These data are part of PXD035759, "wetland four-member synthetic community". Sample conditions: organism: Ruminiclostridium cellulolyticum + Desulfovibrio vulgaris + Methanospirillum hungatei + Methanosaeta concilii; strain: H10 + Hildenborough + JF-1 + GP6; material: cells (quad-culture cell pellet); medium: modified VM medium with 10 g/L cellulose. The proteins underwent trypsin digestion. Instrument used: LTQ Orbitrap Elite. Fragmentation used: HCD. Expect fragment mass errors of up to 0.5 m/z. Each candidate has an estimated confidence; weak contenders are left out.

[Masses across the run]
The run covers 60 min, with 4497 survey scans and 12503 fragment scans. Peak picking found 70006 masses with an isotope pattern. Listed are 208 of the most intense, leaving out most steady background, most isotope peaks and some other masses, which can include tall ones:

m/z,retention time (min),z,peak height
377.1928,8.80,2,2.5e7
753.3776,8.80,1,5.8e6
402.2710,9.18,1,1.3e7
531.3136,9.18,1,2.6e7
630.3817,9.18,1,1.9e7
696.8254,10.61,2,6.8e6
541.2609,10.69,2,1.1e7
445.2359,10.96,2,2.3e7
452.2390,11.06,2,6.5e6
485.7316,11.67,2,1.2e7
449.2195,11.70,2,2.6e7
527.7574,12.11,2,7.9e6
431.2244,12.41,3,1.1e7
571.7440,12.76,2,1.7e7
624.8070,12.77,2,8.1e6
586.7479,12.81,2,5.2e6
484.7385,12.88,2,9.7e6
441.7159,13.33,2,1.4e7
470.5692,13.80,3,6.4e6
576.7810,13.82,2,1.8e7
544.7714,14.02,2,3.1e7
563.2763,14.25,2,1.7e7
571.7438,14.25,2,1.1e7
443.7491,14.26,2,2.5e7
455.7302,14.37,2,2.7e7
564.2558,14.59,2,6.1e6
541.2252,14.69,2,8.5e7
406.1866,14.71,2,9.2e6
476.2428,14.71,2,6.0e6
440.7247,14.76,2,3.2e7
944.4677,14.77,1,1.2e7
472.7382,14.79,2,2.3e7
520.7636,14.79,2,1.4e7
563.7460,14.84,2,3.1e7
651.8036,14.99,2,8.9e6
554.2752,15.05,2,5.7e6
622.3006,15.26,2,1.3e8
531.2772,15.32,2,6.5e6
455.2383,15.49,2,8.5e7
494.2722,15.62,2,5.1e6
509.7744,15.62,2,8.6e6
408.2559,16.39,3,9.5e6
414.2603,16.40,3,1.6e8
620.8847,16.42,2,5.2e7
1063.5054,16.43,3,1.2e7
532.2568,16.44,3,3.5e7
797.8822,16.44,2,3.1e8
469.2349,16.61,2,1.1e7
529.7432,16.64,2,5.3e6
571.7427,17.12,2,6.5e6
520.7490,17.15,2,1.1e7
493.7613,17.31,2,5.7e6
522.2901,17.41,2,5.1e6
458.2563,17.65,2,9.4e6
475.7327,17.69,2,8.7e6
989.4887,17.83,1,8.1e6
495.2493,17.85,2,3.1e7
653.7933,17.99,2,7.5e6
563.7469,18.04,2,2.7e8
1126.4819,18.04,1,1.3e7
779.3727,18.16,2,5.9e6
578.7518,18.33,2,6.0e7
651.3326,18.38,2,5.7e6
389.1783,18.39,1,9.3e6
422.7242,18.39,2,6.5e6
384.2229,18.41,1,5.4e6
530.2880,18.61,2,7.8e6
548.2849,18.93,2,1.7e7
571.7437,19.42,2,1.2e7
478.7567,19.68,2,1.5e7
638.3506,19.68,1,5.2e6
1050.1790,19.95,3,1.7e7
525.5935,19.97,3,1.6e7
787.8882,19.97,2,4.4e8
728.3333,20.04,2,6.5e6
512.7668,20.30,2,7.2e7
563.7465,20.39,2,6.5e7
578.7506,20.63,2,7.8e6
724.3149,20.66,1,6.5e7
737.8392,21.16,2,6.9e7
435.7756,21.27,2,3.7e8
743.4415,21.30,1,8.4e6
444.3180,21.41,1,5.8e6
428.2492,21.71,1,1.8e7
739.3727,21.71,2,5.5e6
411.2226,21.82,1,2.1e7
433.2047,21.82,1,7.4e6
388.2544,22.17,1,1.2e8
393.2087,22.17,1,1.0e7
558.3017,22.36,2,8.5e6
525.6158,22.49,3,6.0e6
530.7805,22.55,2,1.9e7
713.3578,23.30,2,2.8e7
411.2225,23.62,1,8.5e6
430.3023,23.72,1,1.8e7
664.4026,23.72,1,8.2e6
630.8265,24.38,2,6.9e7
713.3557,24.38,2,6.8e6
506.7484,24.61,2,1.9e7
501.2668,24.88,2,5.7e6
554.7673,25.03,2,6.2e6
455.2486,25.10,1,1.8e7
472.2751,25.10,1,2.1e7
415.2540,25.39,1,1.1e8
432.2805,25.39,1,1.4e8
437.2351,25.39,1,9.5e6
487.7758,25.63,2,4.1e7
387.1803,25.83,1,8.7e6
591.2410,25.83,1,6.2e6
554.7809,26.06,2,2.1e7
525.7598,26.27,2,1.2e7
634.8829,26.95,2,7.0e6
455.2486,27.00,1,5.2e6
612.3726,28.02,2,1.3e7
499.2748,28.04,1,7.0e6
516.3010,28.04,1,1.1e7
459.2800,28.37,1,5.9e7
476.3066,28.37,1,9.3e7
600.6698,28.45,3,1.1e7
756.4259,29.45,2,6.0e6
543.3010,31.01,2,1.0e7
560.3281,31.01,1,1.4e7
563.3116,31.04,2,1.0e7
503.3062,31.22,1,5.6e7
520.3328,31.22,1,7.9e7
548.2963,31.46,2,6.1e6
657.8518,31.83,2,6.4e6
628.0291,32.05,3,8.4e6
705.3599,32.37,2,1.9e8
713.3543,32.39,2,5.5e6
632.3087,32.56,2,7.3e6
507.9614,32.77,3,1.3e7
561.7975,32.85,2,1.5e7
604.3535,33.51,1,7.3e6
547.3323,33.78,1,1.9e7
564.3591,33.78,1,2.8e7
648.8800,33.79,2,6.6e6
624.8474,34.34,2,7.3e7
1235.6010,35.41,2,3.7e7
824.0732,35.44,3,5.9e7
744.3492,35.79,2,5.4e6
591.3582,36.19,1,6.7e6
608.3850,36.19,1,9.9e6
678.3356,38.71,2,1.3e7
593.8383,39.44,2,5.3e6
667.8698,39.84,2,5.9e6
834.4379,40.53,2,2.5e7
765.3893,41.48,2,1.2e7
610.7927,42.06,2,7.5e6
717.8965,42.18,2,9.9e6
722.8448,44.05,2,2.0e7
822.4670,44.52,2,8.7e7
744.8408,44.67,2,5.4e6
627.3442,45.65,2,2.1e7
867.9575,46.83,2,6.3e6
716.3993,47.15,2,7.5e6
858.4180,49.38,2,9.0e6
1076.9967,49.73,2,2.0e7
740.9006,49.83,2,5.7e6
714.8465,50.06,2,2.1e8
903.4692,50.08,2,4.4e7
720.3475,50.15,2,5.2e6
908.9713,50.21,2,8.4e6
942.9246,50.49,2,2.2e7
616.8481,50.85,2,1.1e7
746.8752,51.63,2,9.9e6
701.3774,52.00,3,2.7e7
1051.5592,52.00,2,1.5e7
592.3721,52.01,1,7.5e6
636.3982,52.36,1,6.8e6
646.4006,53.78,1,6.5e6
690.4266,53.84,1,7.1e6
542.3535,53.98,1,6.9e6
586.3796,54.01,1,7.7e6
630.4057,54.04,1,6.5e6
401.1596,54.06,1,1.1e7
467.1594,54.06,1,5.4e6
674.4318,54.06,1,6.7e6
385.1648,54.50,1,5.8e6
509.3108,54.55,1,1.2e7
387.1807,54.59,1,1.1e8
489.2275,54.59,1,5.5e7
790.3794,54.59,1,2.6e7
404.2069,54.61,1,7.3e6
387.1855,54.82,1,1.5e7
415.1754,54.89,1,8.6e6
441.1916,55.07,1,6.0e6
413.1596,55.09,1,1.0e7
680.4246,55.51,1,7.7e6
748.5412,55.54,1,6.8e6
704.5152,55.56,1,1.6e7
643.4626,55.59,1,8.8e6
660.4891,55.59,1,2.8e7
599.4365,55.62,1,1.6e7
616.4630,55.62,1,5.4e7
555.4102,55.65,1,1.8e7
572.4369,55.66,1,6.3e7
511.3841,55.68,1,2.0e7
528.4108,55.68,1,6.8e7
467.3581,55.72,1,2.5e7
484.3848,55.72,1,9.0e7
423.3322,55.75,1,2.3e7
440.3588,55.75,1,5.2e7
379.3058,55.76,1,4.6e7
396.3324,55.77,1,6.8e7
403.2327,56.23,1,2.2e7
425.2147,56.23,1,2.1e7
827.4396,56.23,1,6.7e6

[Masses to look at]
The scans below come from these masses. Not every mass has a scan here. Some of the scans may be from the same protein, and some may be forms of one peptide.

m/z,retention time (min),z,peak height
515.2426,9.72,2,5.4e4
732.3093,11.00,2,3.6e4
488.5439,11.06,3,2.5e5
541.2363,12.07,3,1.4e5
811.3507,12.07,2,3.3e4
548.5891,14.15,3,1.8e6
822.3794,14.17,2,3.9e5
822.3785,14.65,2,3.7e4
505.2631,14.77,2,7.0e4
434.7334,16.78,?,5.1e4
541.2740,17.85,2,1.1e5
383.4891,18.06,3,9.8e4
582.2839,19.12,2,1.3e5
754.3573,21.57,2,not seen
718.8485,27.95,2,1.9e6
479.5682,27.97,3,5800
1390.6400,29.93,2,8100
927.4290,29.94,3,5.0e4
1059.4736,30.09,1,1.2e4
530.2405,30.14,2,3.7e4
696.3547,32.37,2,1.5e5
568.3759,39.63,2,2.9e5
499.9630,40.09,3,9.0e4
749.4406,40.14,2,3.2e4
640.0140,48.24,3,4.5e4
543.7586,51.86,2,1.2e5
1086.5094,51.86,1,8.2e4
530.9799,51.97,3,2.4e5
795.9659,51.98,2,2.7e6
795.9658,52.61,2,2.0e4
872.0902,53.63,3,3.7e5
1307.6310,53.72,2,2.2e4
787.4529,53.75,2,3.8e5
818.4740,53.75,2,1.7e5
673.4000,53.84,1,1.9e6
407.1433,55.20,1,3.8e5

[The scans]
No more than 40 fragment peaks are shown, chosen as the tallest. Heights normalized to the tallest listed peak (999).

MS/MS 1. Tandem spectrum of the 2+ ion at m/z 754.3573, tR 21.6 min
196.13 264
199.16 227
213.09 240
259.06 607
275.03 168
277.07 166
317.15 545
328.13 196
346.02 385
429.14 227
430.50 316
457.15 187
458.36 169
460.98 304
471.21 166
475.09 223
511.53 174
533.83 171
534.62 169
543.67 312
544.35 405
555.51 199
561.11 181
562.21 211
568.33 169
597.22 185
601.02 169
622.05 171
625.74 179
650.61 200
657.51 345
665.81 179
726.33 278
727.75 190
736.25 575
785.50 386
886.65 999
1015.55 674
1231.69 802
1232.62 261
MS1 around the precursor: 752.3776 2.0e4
Annotated peaks: 317.15: y3, 430.50: y4, 544.35: y5, 657.51: y6, 785.50: y7, 886.65: y8, 1015.55: y9, 1231.69: y11, 277.07: b2, 622.05: b5, 259.06: b2-18, 346.02: b3-18, 475.09: b4-18, 1232.62: y11 13C
Assignment: EM(+15.99)SEETQINIAAR
Chance of being right: 99%
Close rivals: none found

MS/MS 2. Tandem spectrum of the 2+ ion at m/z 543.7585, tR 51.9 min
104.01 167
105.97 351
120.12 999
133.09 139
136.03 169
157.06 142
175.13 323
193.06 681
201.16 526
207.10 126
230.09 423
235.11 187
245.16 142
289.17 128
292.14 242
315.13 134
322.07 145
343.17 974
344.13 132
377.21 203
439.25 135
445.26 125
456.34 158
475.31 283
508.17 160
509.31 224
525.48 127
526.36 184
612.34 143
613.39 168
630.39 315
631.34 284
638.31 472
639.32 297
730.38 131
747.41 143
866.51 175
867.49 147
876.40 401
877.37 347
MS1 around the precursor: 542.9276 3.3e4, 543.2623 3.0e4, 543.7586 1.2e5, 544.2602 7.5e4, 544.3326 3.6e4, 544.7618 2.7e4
Annotated peaks: 105.97: y1, 193.06: y2, 230.09: b2, 343.17: b3, 456.34: b4, 747.41: b7, 322.07: y3-18, 439.25: b4-17, 730.38: b7-17, 876.40: b8-18, 315.13: a3, 120.12: imm. F
Assignment: NDLISGFFSS
Chance of being right: 95%
Close rivals: none found

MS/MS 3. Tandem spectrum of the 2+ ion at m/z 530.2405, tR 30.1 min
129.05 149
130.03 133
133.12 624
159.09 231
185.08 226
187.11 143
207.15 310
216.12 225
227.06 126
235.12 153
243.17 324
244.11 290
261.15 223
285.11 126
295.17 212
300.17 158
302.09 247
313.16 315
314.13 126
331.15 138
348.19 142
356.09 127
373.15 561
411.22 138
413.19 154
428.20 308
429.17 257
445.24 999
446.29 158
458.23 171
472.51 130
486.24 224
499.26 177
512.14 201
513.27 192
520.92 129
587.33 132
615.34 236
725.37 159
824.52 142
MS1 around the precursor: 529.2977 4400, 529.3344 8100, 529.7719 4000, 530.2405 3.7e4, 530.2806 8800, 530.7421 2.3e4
Annotated peaks: 133.12: y1, 261.15: y2, 348.19: y3, 445.24: y4, 302.09: b2, 373.15: b3, 486.24: b4, 615.34: b5, 243.17: y2-18, 331.15: y3-17, 458.23: a4, 587.33: a5, 446.29: y4 13C
Assignment: WDALEPSQN
Chance of being right: 99%
Close rivals: none found

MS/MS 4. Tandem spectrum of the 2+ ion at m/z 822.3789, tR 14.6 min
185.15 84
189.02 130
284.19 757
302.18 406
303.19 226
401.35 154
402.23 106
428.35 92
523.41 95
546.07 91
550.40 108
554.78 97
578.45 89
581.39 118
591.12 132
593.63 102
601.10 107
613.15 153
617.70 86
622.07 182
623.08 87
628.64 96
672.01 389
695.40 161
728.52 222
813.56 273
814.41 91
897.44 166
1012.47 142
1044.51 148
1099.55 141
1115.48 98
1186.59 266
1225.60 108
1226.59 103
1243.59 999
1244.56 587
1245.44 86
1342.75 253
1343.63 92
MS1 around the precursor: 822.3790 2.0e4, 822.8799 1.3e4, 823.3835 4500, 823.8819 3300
Annotated peaks: 581.39: y4, 695.40: y5, 897.44: y7, 1012.47: y8, 1099.55: y9, 550.40: y9^2, 1186.59: y10, 1243.59: y11, 1342.75: y12, 672.01: y12^2, 728.52: y13^2, 189.02: b2, 302.18: b3, 401.35: b4, 1225.60: y11-18, 284.19: b3-18, 813.56: precursor-18^2, 1244.56: y11 13C, 1343.63: y12 13C
Assignment: TSLVGSSDSDNYDRK
Chance of being right: 99%
Close rivals: none found

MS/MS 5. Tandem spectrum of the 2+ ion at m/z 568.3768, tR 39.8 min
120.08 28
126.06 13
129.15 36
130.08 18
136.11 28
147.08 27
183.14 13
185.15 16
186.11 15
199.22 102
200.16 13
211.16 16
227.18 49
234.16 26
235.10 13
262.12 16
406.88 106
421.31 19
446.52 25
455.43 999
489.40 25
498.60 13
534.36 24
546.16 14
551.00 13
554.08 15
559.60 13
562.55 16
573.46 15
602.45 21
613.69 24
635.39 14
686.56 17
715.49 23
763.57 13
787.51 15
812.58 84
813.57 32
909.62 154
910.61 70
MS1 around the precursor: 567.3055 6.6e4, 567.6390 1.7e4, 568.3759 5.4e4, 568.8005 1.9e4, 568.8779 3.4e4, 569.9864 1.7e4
Annotated peaks: 147.08: y1, 489.40: y4, 602.45: y5, 715.49: y6, 812.58: y7, 406.88: y7^2, 909.62: y8, 455.43: y8^2, 227.18: b2, 534.36: b5, 129.15: y1-18, 199.22: a2, 813.57: y7 13C, 910.61: y8 13C
Assignment: ILPPLIITQK
Chance of being right: 99%
Close rivals: none found

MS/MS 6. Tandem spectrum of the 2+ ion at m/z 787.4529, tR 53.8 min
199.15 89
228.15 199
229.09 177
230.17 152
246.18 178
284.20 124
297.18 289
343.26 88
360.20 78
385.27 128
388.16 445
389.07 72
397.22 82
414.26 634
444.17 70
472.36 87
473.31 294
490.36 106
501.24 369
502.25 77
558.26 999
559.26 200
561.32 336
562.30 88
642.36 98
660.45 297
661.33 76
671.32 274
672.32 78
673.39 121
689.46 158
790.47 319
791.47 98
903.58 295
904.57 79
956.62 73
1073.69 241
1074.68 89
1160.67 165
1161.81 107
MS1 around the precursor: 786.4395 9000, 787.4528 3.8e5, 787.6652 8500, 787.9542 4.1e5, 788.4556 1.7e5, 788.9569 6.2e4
Annotated peaks: 246.18: y2, 414.26: y4, 561.32: y5, 689.46: y6, 790.47: y7, 903.58: y8, 1073.69: y10, 388.16: b3, 501.24: b4, 558.26: b5, 671.32: b6, 1160.67: b10, 228.15: y2-18, 397.22: y4-17, 360.20: a3, 473.31: a4, 389.07: b3 13C, 502.25: b4 13C, 559.26: b5 13C, 562.30: y5 13C, 791.47: y7 13C, 904.57: y8 13C, 1074.68: y10 13C, 1161.81: b10 13C
Assignment: (-17.03)-QYLIGLITKFPAQV
Chance of being right: 99%
Close rivals: none found

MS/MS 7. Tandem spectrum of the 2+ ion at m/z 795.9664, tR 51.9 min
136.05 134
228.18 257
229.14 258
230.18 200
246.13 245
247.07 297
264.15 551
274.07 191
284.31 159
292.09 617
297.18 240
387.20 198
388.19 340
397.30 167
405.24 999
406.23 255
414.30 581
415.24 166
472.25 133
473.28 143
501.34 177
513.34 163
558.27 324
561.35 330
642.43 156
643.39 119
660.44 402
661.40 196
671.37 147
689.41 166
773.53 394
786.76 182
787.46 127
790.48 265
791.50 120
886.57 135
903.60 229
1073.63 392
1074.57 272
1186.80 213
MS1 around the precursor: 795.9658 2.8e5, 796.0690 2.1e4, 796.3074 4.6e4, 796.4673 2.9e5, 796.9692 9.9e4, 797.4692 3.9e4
Against scan 6, the neutral mass is about 17.03 Da heavier. Recurring here: that scan's y2, y4, y5, y6, y7, y8 and y10. Moved by the same mass: that scan's b3 to 405.24.
Annotated peaks: 246.13: y2, 414.30: y4, 561.35: y5, 689.41: y6, 790.48: y7, 903.60: y8, 1073.63: y10, 1186.80: y11, 292.09: b2, 405.24: b3, 228.18: y2-18, 229.14: y2-17, 397.30: y4-17, 886.57: y8-17, 274.07: b2-18, 387.20: b3-18, 388.19: b3-17, 501.34: b4-17, 558.27: b5-17, 671.37: b6-17, 264.15: a2, 660.44: a6, 773.53: a7 or y7-17, 136.05: imm. Y, 406.23: b3 13C, 415.24: y4 13C, 791.50: y7 13C, 1074.57: y10 13C
Assignment: QYLIGLITKFPAQV
Chance of being right: 99%
Close rivals: none found

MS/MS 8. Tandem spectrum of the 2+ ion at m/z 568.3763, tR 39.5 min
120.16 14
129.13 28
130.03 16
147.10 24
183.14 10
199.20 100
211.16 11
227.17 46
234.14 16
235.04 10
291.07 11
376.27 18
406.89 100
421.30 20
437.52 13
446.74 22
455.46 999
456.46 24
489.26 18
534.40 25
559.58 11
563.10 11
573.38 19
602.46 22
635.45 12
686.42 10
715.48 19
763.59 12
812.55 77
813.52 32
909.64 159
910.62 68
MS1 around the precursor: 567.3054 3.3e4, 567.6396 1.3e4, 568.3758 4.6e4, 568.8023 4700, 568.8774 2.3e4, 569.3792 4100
Same precursor as scan 5 and at about the same time. Recurring here: that scan's b2, b5, y1, y5, y7, y7^2, y8 and y8^2.
Annotated peaks: 147.10: y1, 376.27: y3, 602.46: y5, 812.55: y7, 406.89: y7^2, 909.64: y8, 455.46: y8^2, 227.17: b2, 534.40: b5, 129.13: y1-18, 199.20: a2, 813.52: y7 13C, 910.62: y8 13C
Assignment: ILPPLIITQK
Chance of being right: 99%
Close rivals: none found

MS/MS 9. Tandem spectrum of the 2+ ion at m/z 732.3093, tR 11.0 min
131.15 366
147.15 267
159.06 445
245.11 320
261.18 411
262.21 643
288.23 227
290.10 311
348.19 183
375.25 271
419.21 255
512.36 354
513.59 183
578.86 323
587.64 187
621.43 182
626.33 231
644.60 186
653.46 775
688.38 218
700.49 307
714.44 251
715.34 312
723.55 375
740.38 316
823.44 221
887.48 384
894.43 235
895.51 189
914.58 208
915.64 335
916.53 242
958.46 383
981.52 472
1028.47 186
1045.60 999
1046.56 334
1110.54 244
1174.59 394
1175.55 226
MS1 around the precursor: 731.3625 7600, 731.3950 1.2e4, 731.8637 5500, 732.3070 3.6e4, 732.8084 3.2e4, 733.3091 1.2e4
Annotated peaks: 147.15: y1, 375.25: y3, 512.36: y4, 626.33: y5, 740.38: y6, 887.48: y7, 958.46: y8, 1045.60: y9, 1174.59: y10, 653.46: y11^2, 159.06: b2, 290.10: b3, 419.21: b4, 245.11: y2-17, 1028.47: y9-17, 131.15: a2, 262.21: y2 or a3, 723.55: precursor-18^2, 1046.56: y9 13C, 1175.55: y10 13C
Assignment: SAMESAM(+15.99)NNHIDK
Chance of being right: 90%
Close rivals: none found

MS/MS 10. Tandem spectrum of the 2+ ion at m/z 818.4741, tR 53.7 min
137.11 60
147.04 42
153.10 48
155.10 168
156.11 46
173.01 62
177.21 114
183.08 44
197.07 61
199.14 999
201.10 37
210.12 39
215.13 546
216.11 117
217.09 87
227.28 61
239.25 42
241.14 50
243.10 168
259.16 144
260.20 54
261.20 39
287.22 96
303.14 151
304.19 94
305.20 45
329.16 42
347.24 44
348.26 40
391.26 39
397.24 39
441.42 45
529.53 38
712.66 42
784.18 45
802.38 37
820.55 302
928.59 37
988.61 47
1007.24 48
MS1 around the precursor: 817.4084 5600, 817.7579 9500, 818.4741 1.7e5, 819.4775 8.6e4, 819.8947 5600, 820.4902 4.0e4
Annotated peaks: none made
Assignment: no confident match

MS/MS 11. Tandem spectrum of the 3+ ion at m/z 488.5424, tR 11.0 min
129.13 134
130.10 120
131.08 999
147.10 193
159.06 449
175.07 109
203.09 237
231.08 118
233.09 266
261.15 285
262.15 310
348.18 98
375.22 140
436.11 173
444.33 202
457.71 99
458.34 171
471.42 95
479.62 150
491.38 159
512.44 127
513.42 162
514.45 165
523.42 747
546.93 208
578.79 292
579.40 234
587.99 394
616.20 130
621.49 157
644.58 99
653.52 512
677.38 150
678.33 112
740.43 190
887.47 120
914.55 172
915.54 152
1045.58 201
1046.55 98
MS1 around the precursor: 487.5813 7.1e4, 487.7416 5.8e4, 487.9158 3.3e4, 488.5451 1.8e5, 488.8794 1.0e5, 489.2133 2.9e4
The same neutral mass as scan 9, in a different charge state and at about the same time. Shared peaks include that scan's b2, y1, y3, y4, y6, y7, y9 and y11^2.
Annotated peaks: 147.10: y1, 262.15: y2, 375.22: y3, 512.44: y4, 740.43: y6, 887.47: y7, 444.33: y7^2, 479.62: y8^2, 1045.58: y9, 523.42: y9^2, 587.99: y10^2, 653.52: y11^2, 159.06: b2, 129.13: y1-18, 514.45: y9-18^2, 578.79: y10-18^2, 131.08: a2, 1046.55: y9 13C
Assignment: SAMESAM(+15.99)NNHIDK
Chance of being right: 90%
Close rivals: none found

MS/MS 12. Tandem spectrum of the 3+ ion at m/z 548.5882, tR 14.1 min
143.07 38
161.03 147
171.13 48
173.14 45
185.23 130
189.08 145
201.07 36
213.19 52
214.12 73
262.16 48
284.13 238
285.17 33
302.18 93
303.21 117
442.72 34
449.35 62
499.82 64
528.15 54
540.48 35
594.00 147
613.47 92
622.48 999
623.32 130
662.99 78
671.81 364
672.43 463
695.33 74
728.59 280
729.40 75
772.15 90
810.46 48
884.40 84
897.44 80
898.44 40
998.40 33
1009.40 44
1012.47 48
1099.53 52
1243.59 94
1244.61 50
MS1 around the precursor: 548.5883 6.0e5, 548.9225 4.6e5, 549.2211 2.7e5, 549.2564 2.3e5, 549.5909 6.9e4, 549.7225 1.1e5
Same neutral mass as scan 4, at another charge and at about the same time. Shared peaks include scan 4's b2, b3, y5, y7, y8, y9, y11 and y13^2.
Annotated peaks: 303.21: y2, 695.33: y5, 810.46: y6, 897.44: y7, 449.35: y7^2, 1012.47: y8, 1099.53: y9, 594.00: y10^2, 1243.59: y11, 622.48: y11^2, 728.59: y13^2, 772.15: y14^2, 189.08: b2, 302.18: b3, 171.13: b2-18, 284.13: b3-18, 161.03: a2, 613.47: y11-18^2 or b12^2, 898.44: y7 13C, 1244.61: y11 13C
Assignment: TSLVGSSDSDNYDRK
Chance of being right: 99%
Close rivals: none found

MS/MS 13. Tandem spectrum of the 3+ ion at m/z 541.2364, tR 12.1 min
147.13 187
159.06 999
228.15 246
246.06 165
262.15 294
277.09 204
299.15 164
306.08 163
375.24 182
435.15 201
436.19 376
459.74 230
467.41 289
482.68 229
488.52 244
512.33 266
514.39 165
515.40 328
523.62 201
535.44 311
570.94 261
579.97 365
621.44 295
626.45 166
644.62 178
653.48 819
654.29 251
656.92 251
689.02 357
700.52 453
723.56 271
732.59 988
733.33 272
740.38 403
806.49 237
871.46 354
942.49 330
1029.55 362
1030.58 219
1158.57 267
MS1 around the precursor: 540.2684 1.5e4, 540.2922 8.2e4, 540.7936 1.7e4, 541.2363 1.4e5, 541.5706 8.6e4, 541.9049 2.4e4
Compared with scan 11, the neutral mass is about 158.08 Da heavier. Shared peaks include scan 11's b2, y1, y2, y3, y4, y6 and y11^2.
Annotated peaks: 147.13: y1, 262.15: y2, 375.24: y3, 512.33: y4, 626.45: y5, 740.38: y6, 871.46: y7, 942.49: y8, 1029.55: y9, 515.40: y9^2, 1158.57: y10, 579.97: y10^2, 653.48: y11^2, 689.02: y12^2, 459.74: y12^3, 732.59: y13^2, 159.06: b2, 246.06: b3, 570.94: y10-18^2, 228.15: b3-18, 299.15: b4-18, 733.33: b8-18, 436.19: y7^2 or y11^3, 535.44: precursor-18^3, 1030.58: y9 13C
Assignment: SASAM(+15.99)ESAMNNHIDK
Chance of being right: 99%
Close rivals: none found

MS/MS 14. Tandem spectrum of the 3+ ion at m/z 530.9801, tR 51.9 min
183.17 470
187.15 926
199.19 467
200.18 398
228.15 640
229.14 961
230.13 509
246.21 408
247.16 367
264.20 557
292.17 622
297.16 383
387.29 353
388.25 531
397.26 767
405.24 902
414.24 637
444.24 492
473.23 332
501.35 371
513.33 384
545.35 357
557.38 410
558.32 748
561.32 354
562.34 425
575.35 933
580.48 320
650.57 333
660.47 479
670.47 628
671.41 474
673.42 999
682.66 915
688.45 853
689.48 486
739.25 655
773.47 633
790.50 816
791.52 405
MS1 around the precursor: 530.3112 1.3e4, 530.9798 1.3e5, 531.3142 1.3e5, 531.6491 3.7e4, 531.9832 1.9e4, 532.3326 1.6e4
Same neutral mass as scan 7, in a different charge state and at about the same time. The peaks in common include scan 7's b2, b3, y2, y4, y5, y6 and y7.
Annotated peaks: 246.21: y2, 414.24: y4, 561.32: y5, 689.48: y6, 790.50: y7, 650.57: y12^2, 292.17: b2, 405.24: b3, 575.35: b5, 688.45: b6, 673.42: b12^2, 228.15: y2-18, 264.20: a2, 791.52: y7 13C
Assignment: QYLIGLITKFPAQV
Chance of being right: 99%
Close rivals: none found

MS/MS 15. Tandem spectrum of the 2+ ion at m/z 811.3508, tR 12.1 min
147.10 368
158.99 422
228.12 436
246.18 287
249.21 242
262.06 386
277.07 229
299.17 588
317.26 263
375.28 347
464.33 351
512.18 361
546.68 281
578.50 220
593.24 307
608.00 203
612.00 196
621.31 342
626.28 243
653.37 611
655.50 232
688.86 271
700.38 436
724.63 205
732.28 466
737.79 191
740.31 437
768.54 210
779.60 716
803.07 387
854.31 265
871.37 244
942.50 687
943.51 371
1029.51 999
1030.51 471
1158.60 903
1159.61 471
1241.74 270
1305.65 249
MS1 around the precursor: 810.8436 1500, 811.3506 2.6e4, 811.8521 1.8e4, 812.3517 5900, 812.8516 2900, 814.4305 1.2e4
The same neutral mass as scan 13, at another charge and at about the same time. Recurring here: that scan's y6, y7, y8, y9, y10, y11^2, y12^2 and y13^2.
Annotated peaks: 147.10: y1, 262.06: y2, 375.28: y3, 512.18: y4, 626.28: y5, 740.31: y6, 871.37: y7, 942.50: y8, 1029.51: y9, 1158.60: y10, 1305.65: y11, 653.37: y11^2, 688.86: y12^2, 732.28: y13^2, 158.99: b2, 246.18: b3, 317.26: b4, 464.33: b5, 593.24: b6, 228.12: b3-18, 299.17: b4-18, 854.31: y7-17 or a9, 943.51: y8 13C, 1030.51: y9 13C, 1159.61: y10 13C
Assignment: SASAM(+15.99)ESAMNNHIDK
Chance of being right: 99%
Close rivals: none found

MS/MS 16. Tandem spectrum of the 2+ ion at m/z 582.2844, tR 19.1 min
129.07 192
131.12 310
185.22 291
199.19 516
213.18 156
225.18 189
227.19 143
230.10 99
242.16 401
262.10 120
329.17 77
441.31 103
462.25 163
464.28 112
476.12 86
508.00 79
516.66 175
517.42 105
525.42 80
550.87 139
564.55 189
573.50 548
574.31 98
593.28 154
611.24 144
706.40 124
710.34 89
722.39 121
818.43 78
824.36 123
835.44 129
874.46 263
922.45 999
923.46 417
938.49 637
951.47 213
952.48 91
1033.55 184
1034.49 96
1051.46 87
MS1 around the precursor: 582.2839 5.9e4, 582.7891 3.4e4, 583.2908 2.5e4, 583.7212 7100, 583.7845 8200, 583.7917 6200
Annotated peaks: 262.10: y2, 462.25: y4, 593.28: y5, 706.40: y6, 835.44: y7, 922.45: y8, 242.16: b2, 329.17: b3, 129.07: y1-18, 818.43: y7-17, 1033.55: y9-17, 225.18: b2-17, 441.31: b4-17, 874.46: a8, 573.50: precursor-18^2, 923.46: y8 13C, 1034.49: y9-17 13C
Assignment: LQSELMAEDK
Chance of being right: 99%
Close rivals: none found

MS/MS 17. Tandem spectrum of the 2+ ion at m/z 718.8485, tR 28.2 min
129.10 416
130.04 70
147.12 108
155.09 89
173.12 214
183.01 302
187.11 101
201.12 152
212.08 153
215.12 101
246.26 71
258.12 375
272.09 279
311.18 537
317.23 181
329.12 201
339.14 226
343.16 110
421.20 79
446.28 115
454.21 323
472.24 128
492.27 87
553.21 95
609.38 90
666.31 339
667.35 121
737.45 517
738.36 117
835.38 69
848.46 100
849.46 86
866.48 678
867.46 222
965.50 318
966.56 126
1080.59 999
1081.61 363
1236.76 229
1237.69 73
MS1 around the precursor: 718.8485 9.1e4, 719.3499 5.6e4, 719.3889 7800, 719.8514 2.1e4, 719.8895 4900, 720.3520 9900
Annotated peaks: 147.12: y1, 246.26: y2, 317.23: y3, 446.28: y4, 609.38: y5, 666.31: y6, 737.45: y7, 866.48: y8, 965.50: y9, 1080.59: y10, 1236.76: y12, 201.12: b2, 258.12: b3, 472.24: b5, 129.10: y1-18, 848.46: y8-18, 183.01: b2-18, 339.14: b4-18, 454.21: b5-18, 553.21: b6-18, 173.12: a2, 329.12: a4, 667.35: y6 13C, 738.36: y7 13C, 867.46: y8 13C, 966.56: y9 13C, 1081.61: y10 13C, 1237.69: y12 13C
Assignment: EAGVDVEAGYEAVK
Chance of being right: 99%
Close rivals: none found

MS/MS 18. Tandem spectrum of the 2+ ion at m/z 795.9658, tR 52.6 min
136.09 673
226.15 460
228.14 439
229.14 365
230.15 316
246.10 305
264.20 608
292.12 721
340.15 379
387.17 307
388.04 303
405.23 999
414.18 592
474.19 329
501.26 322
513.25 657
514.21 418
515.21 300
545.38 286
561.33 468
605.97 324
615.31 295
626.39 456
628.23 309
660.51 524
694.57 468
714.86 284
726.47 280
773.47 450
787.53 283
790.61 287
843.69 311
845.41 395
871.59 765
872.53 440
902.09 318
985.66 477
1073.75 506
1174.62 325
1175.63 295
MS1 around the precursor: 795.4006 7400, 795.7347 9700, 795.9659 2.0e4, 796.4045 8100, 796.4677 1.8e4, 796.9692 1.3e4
The same precursor as scan 7. Shared peaks include scan 7's b2, b3, y2, y4, y5, y7 and y10.
Annotated peaks: 246.10: y2, 414.18: y4, 561.33: y5, 790.61: y7, 1073.75: y10, 292.12: b2, 405.23: b3, 228.14: y2-18, 387.17: b3-18, 501.26: b4-17, 264.20: a2, 136.09: imm. Y
Assignment: QYLIGLITKFPAQV
Chance of being right: 99%
Close rivals: none found

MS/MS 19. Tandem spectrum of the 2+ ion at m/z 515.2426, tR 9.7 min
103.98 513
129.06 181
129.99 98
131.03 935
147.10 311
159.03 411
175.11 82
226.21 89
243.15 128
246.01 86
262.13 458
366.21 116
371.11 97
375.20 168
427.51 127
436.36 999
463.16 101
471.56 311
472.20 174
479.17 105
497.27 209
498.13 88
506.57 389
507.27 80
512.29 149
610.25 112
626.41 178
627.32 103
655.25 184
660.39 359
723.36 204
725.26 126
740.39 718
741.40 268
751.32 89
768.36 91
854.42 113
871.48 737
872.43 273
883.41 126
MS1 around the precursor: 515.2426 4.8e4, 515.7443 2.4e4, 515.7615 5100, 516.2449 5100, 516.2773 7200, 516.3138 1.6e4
Relative to scan 9, this peptide measures about 434.13 Da lighter. The peaks in common include that scan's b2, y1, y3, y4, y5 and y6. Moved by the same mass, divided by the ion's charge: scan 9's y11^2 to 436.36 (y7^2 here).
Annotated peaks: 147.10: y1, 375.20: y3, 512.29: y4, 626.41: y5, 740.39: y6, 871.48: y7, 436.36: y7^2, 471.56: y8^2, 159.03: b2, 655.25: b6, 768.36: b7, 883.41: b8, 129.06: y1-18, 723.36: y6-17, 854.42: y7-17, 751.32: b7-17, 131.03: a2, 262.13: y2 or a3, 506.57: precursor-18^2, 103.98: imm. M, 741.40: y6 13C, 872.43: y7 13C
Assignment: SAMNNHIDK
Chance of being right: 99%
Close rivals: none found

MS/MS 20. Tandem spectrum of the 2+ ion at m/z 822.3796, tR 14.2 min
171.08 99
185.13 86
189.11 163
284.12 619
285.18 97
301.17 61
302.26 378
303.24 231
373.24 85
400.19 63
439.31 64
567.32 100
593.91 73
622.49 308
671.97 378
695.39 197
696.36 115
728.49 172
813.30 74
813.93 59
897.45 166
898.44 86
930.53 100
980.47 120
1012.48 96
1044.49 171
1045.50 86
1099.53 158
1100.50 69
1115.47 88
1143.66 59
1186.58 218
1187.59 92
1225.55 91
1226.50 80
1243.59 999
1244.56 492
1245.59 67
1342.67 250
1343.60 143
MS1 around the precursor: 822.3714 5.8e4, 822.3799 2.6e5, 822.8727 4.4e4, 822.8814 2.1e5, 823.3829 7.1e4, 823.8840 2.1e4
The same precursor as scan 4 and at about the same time. Recurring here: that scan's y7, y8, y9, y10, y11, y12, y12^2 and y13^2.
Annotated peaks: 303.24: y2, 695.39: y5, 897.45: y7, 1012.48: y8, 1099.53: y9, 1186.58: y10, 593.91: y10^2, 1243.59: y11, 622.49: y11^2, 1342.67: y12, 671.97: y12^2, 728.49: y13^2, 189.11: b2, 302.26: b3, 400.19: y3-18, 1225.55: y11-18, 171.08: b2-18, 284.12: b3-18, 373.24: a4, 813.30: precursor-18^2, 696.36: y5 13C, 898.44: y7 13C, 1100.50: y9 13C, 1187.59: y10 13C, 1244.56: y11 13C, 1343.60: y12 13C
Assignment: TSLVGSSDSDNYDRK
Chance of being right: 99%
Close rivals: none found

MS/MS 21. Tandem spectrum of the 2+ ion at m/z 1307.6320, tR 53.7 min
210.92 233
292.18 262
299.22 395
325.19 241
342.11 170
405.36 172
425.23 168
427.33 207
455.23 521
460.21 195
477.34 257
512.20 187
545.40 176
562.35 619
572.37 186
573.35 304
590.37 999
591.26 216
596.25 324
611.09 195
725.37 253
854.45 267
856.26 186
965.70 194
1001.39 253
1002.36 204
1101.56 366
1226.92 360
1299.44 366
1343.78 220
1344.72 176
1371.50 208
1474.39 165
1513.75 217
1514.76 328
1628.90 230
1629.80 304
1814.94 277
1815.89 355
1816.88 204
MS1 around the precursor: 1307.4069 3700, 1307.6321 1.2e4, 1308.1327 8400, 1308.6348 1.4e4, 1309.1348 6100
Annotated peaks: 425.23: y3, 596.25: y5, 725.37: y6, 854.45: y7, 1001.39: y8, 1343.78: y11, 1513.75: y13, 1628.90: y14, 1814.94: y15, 292.18: b2, 477.34: b4, 590.37: b5, 1101.56: b9, 1514.76: b13, 460.21: b4-17, 572.37: b5-18, 573.35: b5-17, 562.35: a5, 591.26: b5 13C, 1002.36: y8 13C, 1344.72: y11 13C, 1815.89: y15 13C
Assignment: YKGQIPIWDVANEVFEENGSYR
Chance of being right: 99%
Close rivals: none found

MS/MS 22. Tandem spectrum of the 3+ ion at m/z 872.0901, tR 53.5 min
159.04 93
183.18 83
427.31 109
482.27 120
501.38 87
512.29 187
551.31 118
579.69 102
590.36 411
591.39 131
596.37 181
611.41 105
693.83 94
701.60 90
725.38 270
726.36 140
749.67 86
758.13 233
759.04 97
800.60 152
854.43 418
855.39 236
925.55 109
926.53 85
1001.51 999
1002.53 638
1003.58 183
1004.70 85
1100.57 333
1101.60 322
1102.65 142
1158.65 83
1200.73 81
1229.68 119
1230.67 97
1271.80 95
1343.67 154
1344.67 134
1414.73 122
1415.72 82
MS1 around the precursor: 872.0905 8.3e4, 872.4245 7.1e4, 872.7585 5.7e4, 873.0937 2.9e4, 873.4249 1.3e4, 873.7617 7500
The same neutral mass as scan 21, at another charge and at about the same time. The peaks in common include scan 21's b5, y5, y6, y7, y8 and y11.
Annotated peaks: 482.27: y4, 596.37: y5, 725.38: y6, 854.43: y7, 1001.51: y8, 501.38: y8^2, 1100.57: y9, 1229.68: y10, 1343.67: y11, 1414.73: y12, 590.36: b5, 800.60: b7, 1200.73: b10, 1271.80: b11, 693.83: b12^2, 758.13: b13^2, 159.04: imm. W, 591.39: b5 13C, 726.36: y6 13C, 855.39: y7 13C, 1002.53: y8 13C, 1230.67: y10 13C, 1344.67: y11 13C, 1415.72: y12 13C
Assignment: YKGQIPIWDVANEVFEENGSYR
Chance of being right: 99%
Close rivals: none found

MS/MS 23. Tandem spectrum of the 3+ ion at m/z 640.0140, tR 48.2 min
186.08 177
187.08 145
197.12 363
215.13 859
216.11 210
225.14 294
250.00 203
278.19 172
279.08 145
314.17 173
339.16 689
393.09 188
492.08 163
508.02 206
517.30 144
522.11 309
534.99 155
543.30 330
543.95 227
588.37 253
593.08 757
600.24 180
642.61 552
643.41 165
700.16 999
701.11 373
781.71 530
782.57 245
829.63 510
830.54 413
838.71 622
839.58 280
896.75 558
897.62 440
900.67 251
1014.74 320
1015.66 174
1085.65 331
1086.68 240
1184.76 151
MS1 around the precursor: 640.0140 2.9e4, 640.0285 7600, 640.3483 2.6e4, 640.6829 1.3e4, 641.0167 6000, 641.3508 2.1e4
Annotated peaks: 517.30: y4, 588.37: y5, 829.63: y8, 900.67: y9, 1014.74: y10, 508.02: y10^2, 1085.65: y11, 543.30: y11^2, 1184.76: y12, 593.08: y12^2, 642.61: y13^2, 700.16: y14^2, 781.71: y15^2, 838.71: y16^2, 225.14: b2-18, 215.13: a2, 339.16: y10^3 or b3-18, 1015.66: y10 13C, 1086.68: y11 13C
Assignment: ELNYDVVANAGALAEKIK
Chance of being right: 99%
Close rivals: none found

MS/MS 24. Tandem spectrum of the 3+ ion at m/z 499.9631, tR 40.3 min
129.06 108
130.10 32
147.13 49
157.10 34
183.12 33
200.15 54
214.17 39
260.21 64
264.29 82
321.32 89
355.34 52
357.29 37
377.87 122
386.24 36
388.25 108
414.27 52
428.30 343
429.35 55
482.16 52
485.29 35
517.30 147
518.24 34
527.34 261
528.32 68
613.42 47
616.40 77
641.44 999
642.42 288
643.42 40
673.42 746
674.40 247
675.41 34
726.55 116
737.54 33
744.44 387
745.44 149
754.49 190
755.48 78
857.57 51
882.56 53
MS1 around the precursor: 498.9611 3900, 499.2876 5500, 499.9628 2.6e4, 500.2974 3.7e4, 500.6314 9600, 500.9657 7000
Annotated peaks: 147.13: y1, 260.21: y2, 388.25: y4, 517.30: y5, 616.40: y6, 673.42: y7, 744.44: y8, 857.57: y9, 357.29: b3, 428.30: b4, 527.34: b5, 264.29: b5^2, 641.44: b6, 321.32: b6^2, 754.49: b7, 377.87: b7^2, 882.56: b9, 613.42: a6, 129.06: a1 or y1-18, 518.24: y5 13C, 528.32: b5 13C, 642.42: b6 13C, 674.40: y7 13C, 745.44: y8 13C, 755.48: b7 13C
Assignment: RTVAVNLAGVEGALK
Chance of being right: 99%
Close rivals: none found

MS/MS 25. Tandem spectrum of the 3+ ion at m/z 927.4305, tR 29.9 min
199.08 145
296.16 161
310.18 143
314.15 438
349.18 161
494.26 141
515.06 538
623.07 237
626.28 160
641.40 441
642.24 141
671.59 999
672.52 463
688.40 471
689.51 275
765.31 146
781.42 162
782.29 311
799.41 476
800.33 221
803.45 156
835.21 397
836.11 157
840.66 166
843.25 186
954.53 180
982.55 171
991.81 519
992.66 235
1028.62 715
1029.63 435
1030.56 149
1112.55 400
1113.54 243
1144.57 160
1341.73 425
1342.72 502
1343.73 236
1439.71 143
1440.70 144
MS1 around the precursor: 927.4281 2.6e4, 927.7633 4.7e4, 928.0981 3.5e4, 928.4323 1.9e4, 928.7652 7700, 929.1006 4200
Annotated peaks: 349.18: y3, 296.16: y5^2, 688.40: y6, 803.45: y7, 1028.62: y9, 515.06: y9^2, 623.07: y11^2, 1341.73: y12, 671.59: y12^2, 835.21: y15^2, 991.81: y18^2, 799.41: b8, 1112.55: b11, 1439.71: b14, 982.55: y18-18^2, 781.42: b8-18, 689.51: y6 13C, 800.33: b8 13C, 1029.63: y9 13C, 1113.54: b11 13C, 1440.70: b14 13C
Assignment: LDGSNPTNPTDPTEPTDPQDPIETTK
Chance of being right: 90%
Close rivals: none found

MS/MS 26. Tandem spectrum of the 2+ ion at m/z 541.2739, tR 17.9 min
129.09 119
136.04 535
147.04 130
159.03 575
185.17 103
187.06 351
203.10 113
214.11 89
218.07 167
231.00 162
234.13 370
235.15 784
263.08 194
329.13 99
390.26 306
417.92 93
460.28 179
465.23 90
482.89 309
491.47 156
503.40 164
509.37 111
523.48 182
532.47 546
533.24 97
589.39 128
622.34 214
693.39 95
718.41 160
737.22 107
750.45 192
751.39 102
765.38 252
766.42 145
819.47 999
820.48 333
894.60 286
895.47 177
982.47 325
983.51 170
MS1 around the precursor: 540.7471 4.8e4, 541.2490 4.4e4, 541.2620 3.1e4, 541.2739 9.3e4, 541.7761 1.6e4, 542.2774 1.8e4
Annotated peaks: 147.04: y1, 218.07: y2, 460.28: y4, 589.39: y5, 718.41: y6, 819.47: y7, 982.47: y8, 263.08: b2, 622.34: b5, 129.09: y1-18, 329.13: y3-18, 235.15: a2, 465.23: a4, 532.47: precursor-18^2, 136.04: imm. Y, 820.48: y7 13C, 983.51: y8 13C
Assignment: VYTEELEAK
Chance of being right: 99%
Close rivals: none found

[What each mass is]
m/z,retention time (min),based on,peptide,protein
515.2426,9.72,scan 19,SAMNNHIDK,xyn10A
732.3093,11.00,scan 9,SAMESAM(+15.99)NNHIDK,xyn10A
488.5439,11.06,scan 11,SAMESAM(+15.99)NNHIDK,xyn10A
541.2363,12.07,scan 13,SASAM(+15.99)ESAMNNHIDK,xyn10A
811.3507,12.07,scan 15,SASAM(+15.99)ESAMNNHIDK,xyn10A
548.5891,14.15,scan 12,TSLVGSSDSDNYDRK,Probable pectate lyase C (B8I4T1)
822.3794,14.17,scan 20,TSLVGSSDSDNYDRK,Probable pectate lyase C (B8I4T1)
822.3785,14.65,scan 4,TSLVGSSDSDNYDRK,Probable pectate lyase C (B8I4T1)
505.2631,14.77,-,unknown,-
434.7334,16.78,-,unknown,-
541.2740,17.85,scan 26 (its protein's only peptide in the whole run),VYTEELEAK,gpmI (rests on one peptide)
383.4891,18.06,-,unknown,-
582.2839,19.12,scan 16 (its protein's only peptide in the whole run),LQSELMAEDK,HD domain protein (Q727F2) (rests on one peptide)
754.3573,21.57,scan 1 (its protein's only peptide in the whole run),EM(+15.99)SEETQINIAAR,SpoVT/AbrB domain protein (B8I7L2) (rests on one peptide)
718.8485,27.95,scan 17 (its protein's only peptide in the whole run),EAGVDVEAGYEAVK,purM (rests on one peptide)
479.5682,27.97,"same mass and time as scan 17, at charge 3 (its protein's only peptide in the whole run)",EAGVDVEAGYEAVK,purM (rests on one peptide)
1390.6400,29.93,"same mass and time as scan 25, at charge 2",LDGSNPTNPTDPTEPTDPQDPIETTK,Probable pectate lyase C (B8I4T1)
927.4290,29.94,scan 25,LDGSNPTNPTDPTEPTDPQDPIETTK,Probable pectate lyase C (B8I4T1)
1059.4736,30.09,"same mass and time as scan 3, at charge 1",WDALEPSQN,xyn10A
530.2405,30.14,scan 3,WDALEPSQN,xyn10A
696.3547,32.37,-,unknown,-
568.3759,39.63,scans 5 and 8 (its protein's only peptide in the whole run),ILPPLIITQK,argD (rests on one peptide)
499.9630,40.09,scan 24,RTVAVNLAGVEGALK,mcrB
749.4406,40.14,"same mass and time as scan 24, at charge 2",RTVAVNLAGVEGALK,mcrB
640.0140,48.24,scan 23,ELNYDVVANAGALAEKIK,mcrB
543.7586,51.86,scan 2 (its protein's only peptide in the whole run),NDLISGFFSS,Uncharacterized protein (B8I0C0) (rests on one peptide)
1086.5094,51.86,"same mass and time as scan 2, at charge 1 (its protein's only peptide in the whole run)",NDLISGFFSS,Uncharacterized protein (B8I0C0) (rests on one peptide)
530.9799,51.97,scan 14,QYLIGLITKFPAQV,xyn10A
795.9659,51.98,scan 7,QYLIGLITKFPAQV,xyn10A
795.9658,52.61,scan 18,QYLIGLITKFPAQV,xyn10A
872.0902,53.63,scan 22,YKGQIPIWDVANEVFEENGSYR,xyn10A
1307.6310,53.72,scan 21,YKGQIPIWDVANEVFEENGSYR,xyn10A
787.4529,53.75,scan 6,(-17.03)-QYLIGLITKFPAQV,xyn10A
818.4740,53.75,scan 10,unknown,-
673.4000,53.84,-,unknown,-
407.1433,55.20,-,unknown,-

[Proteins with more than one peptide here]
- Scans 3, 6, 7, 9, 11, 13, 14, 15, 18, 19, 21 and 22: 6 peptides of Beta-xylanase (xyn10A, Q0PRN5). These scans cover residues 80-88, 128-142, 147-168 and 410-423 of its 423 residues.
- Scans 4, 12, 20 and 25: 2 peptides of Probable pectate lyase C (Ccel_2243, B8I4T1). These scans cover residues 212-226 and 360-385 of its 462 residues.
- Scans 23 and 24: 2 peptides of Methyl-coenzyme M reductase subunit beta (mcrB, F4BXY4, Methanothrix soehngenii). These scans cover residues 41-55 and 70-87 of its 434 residues.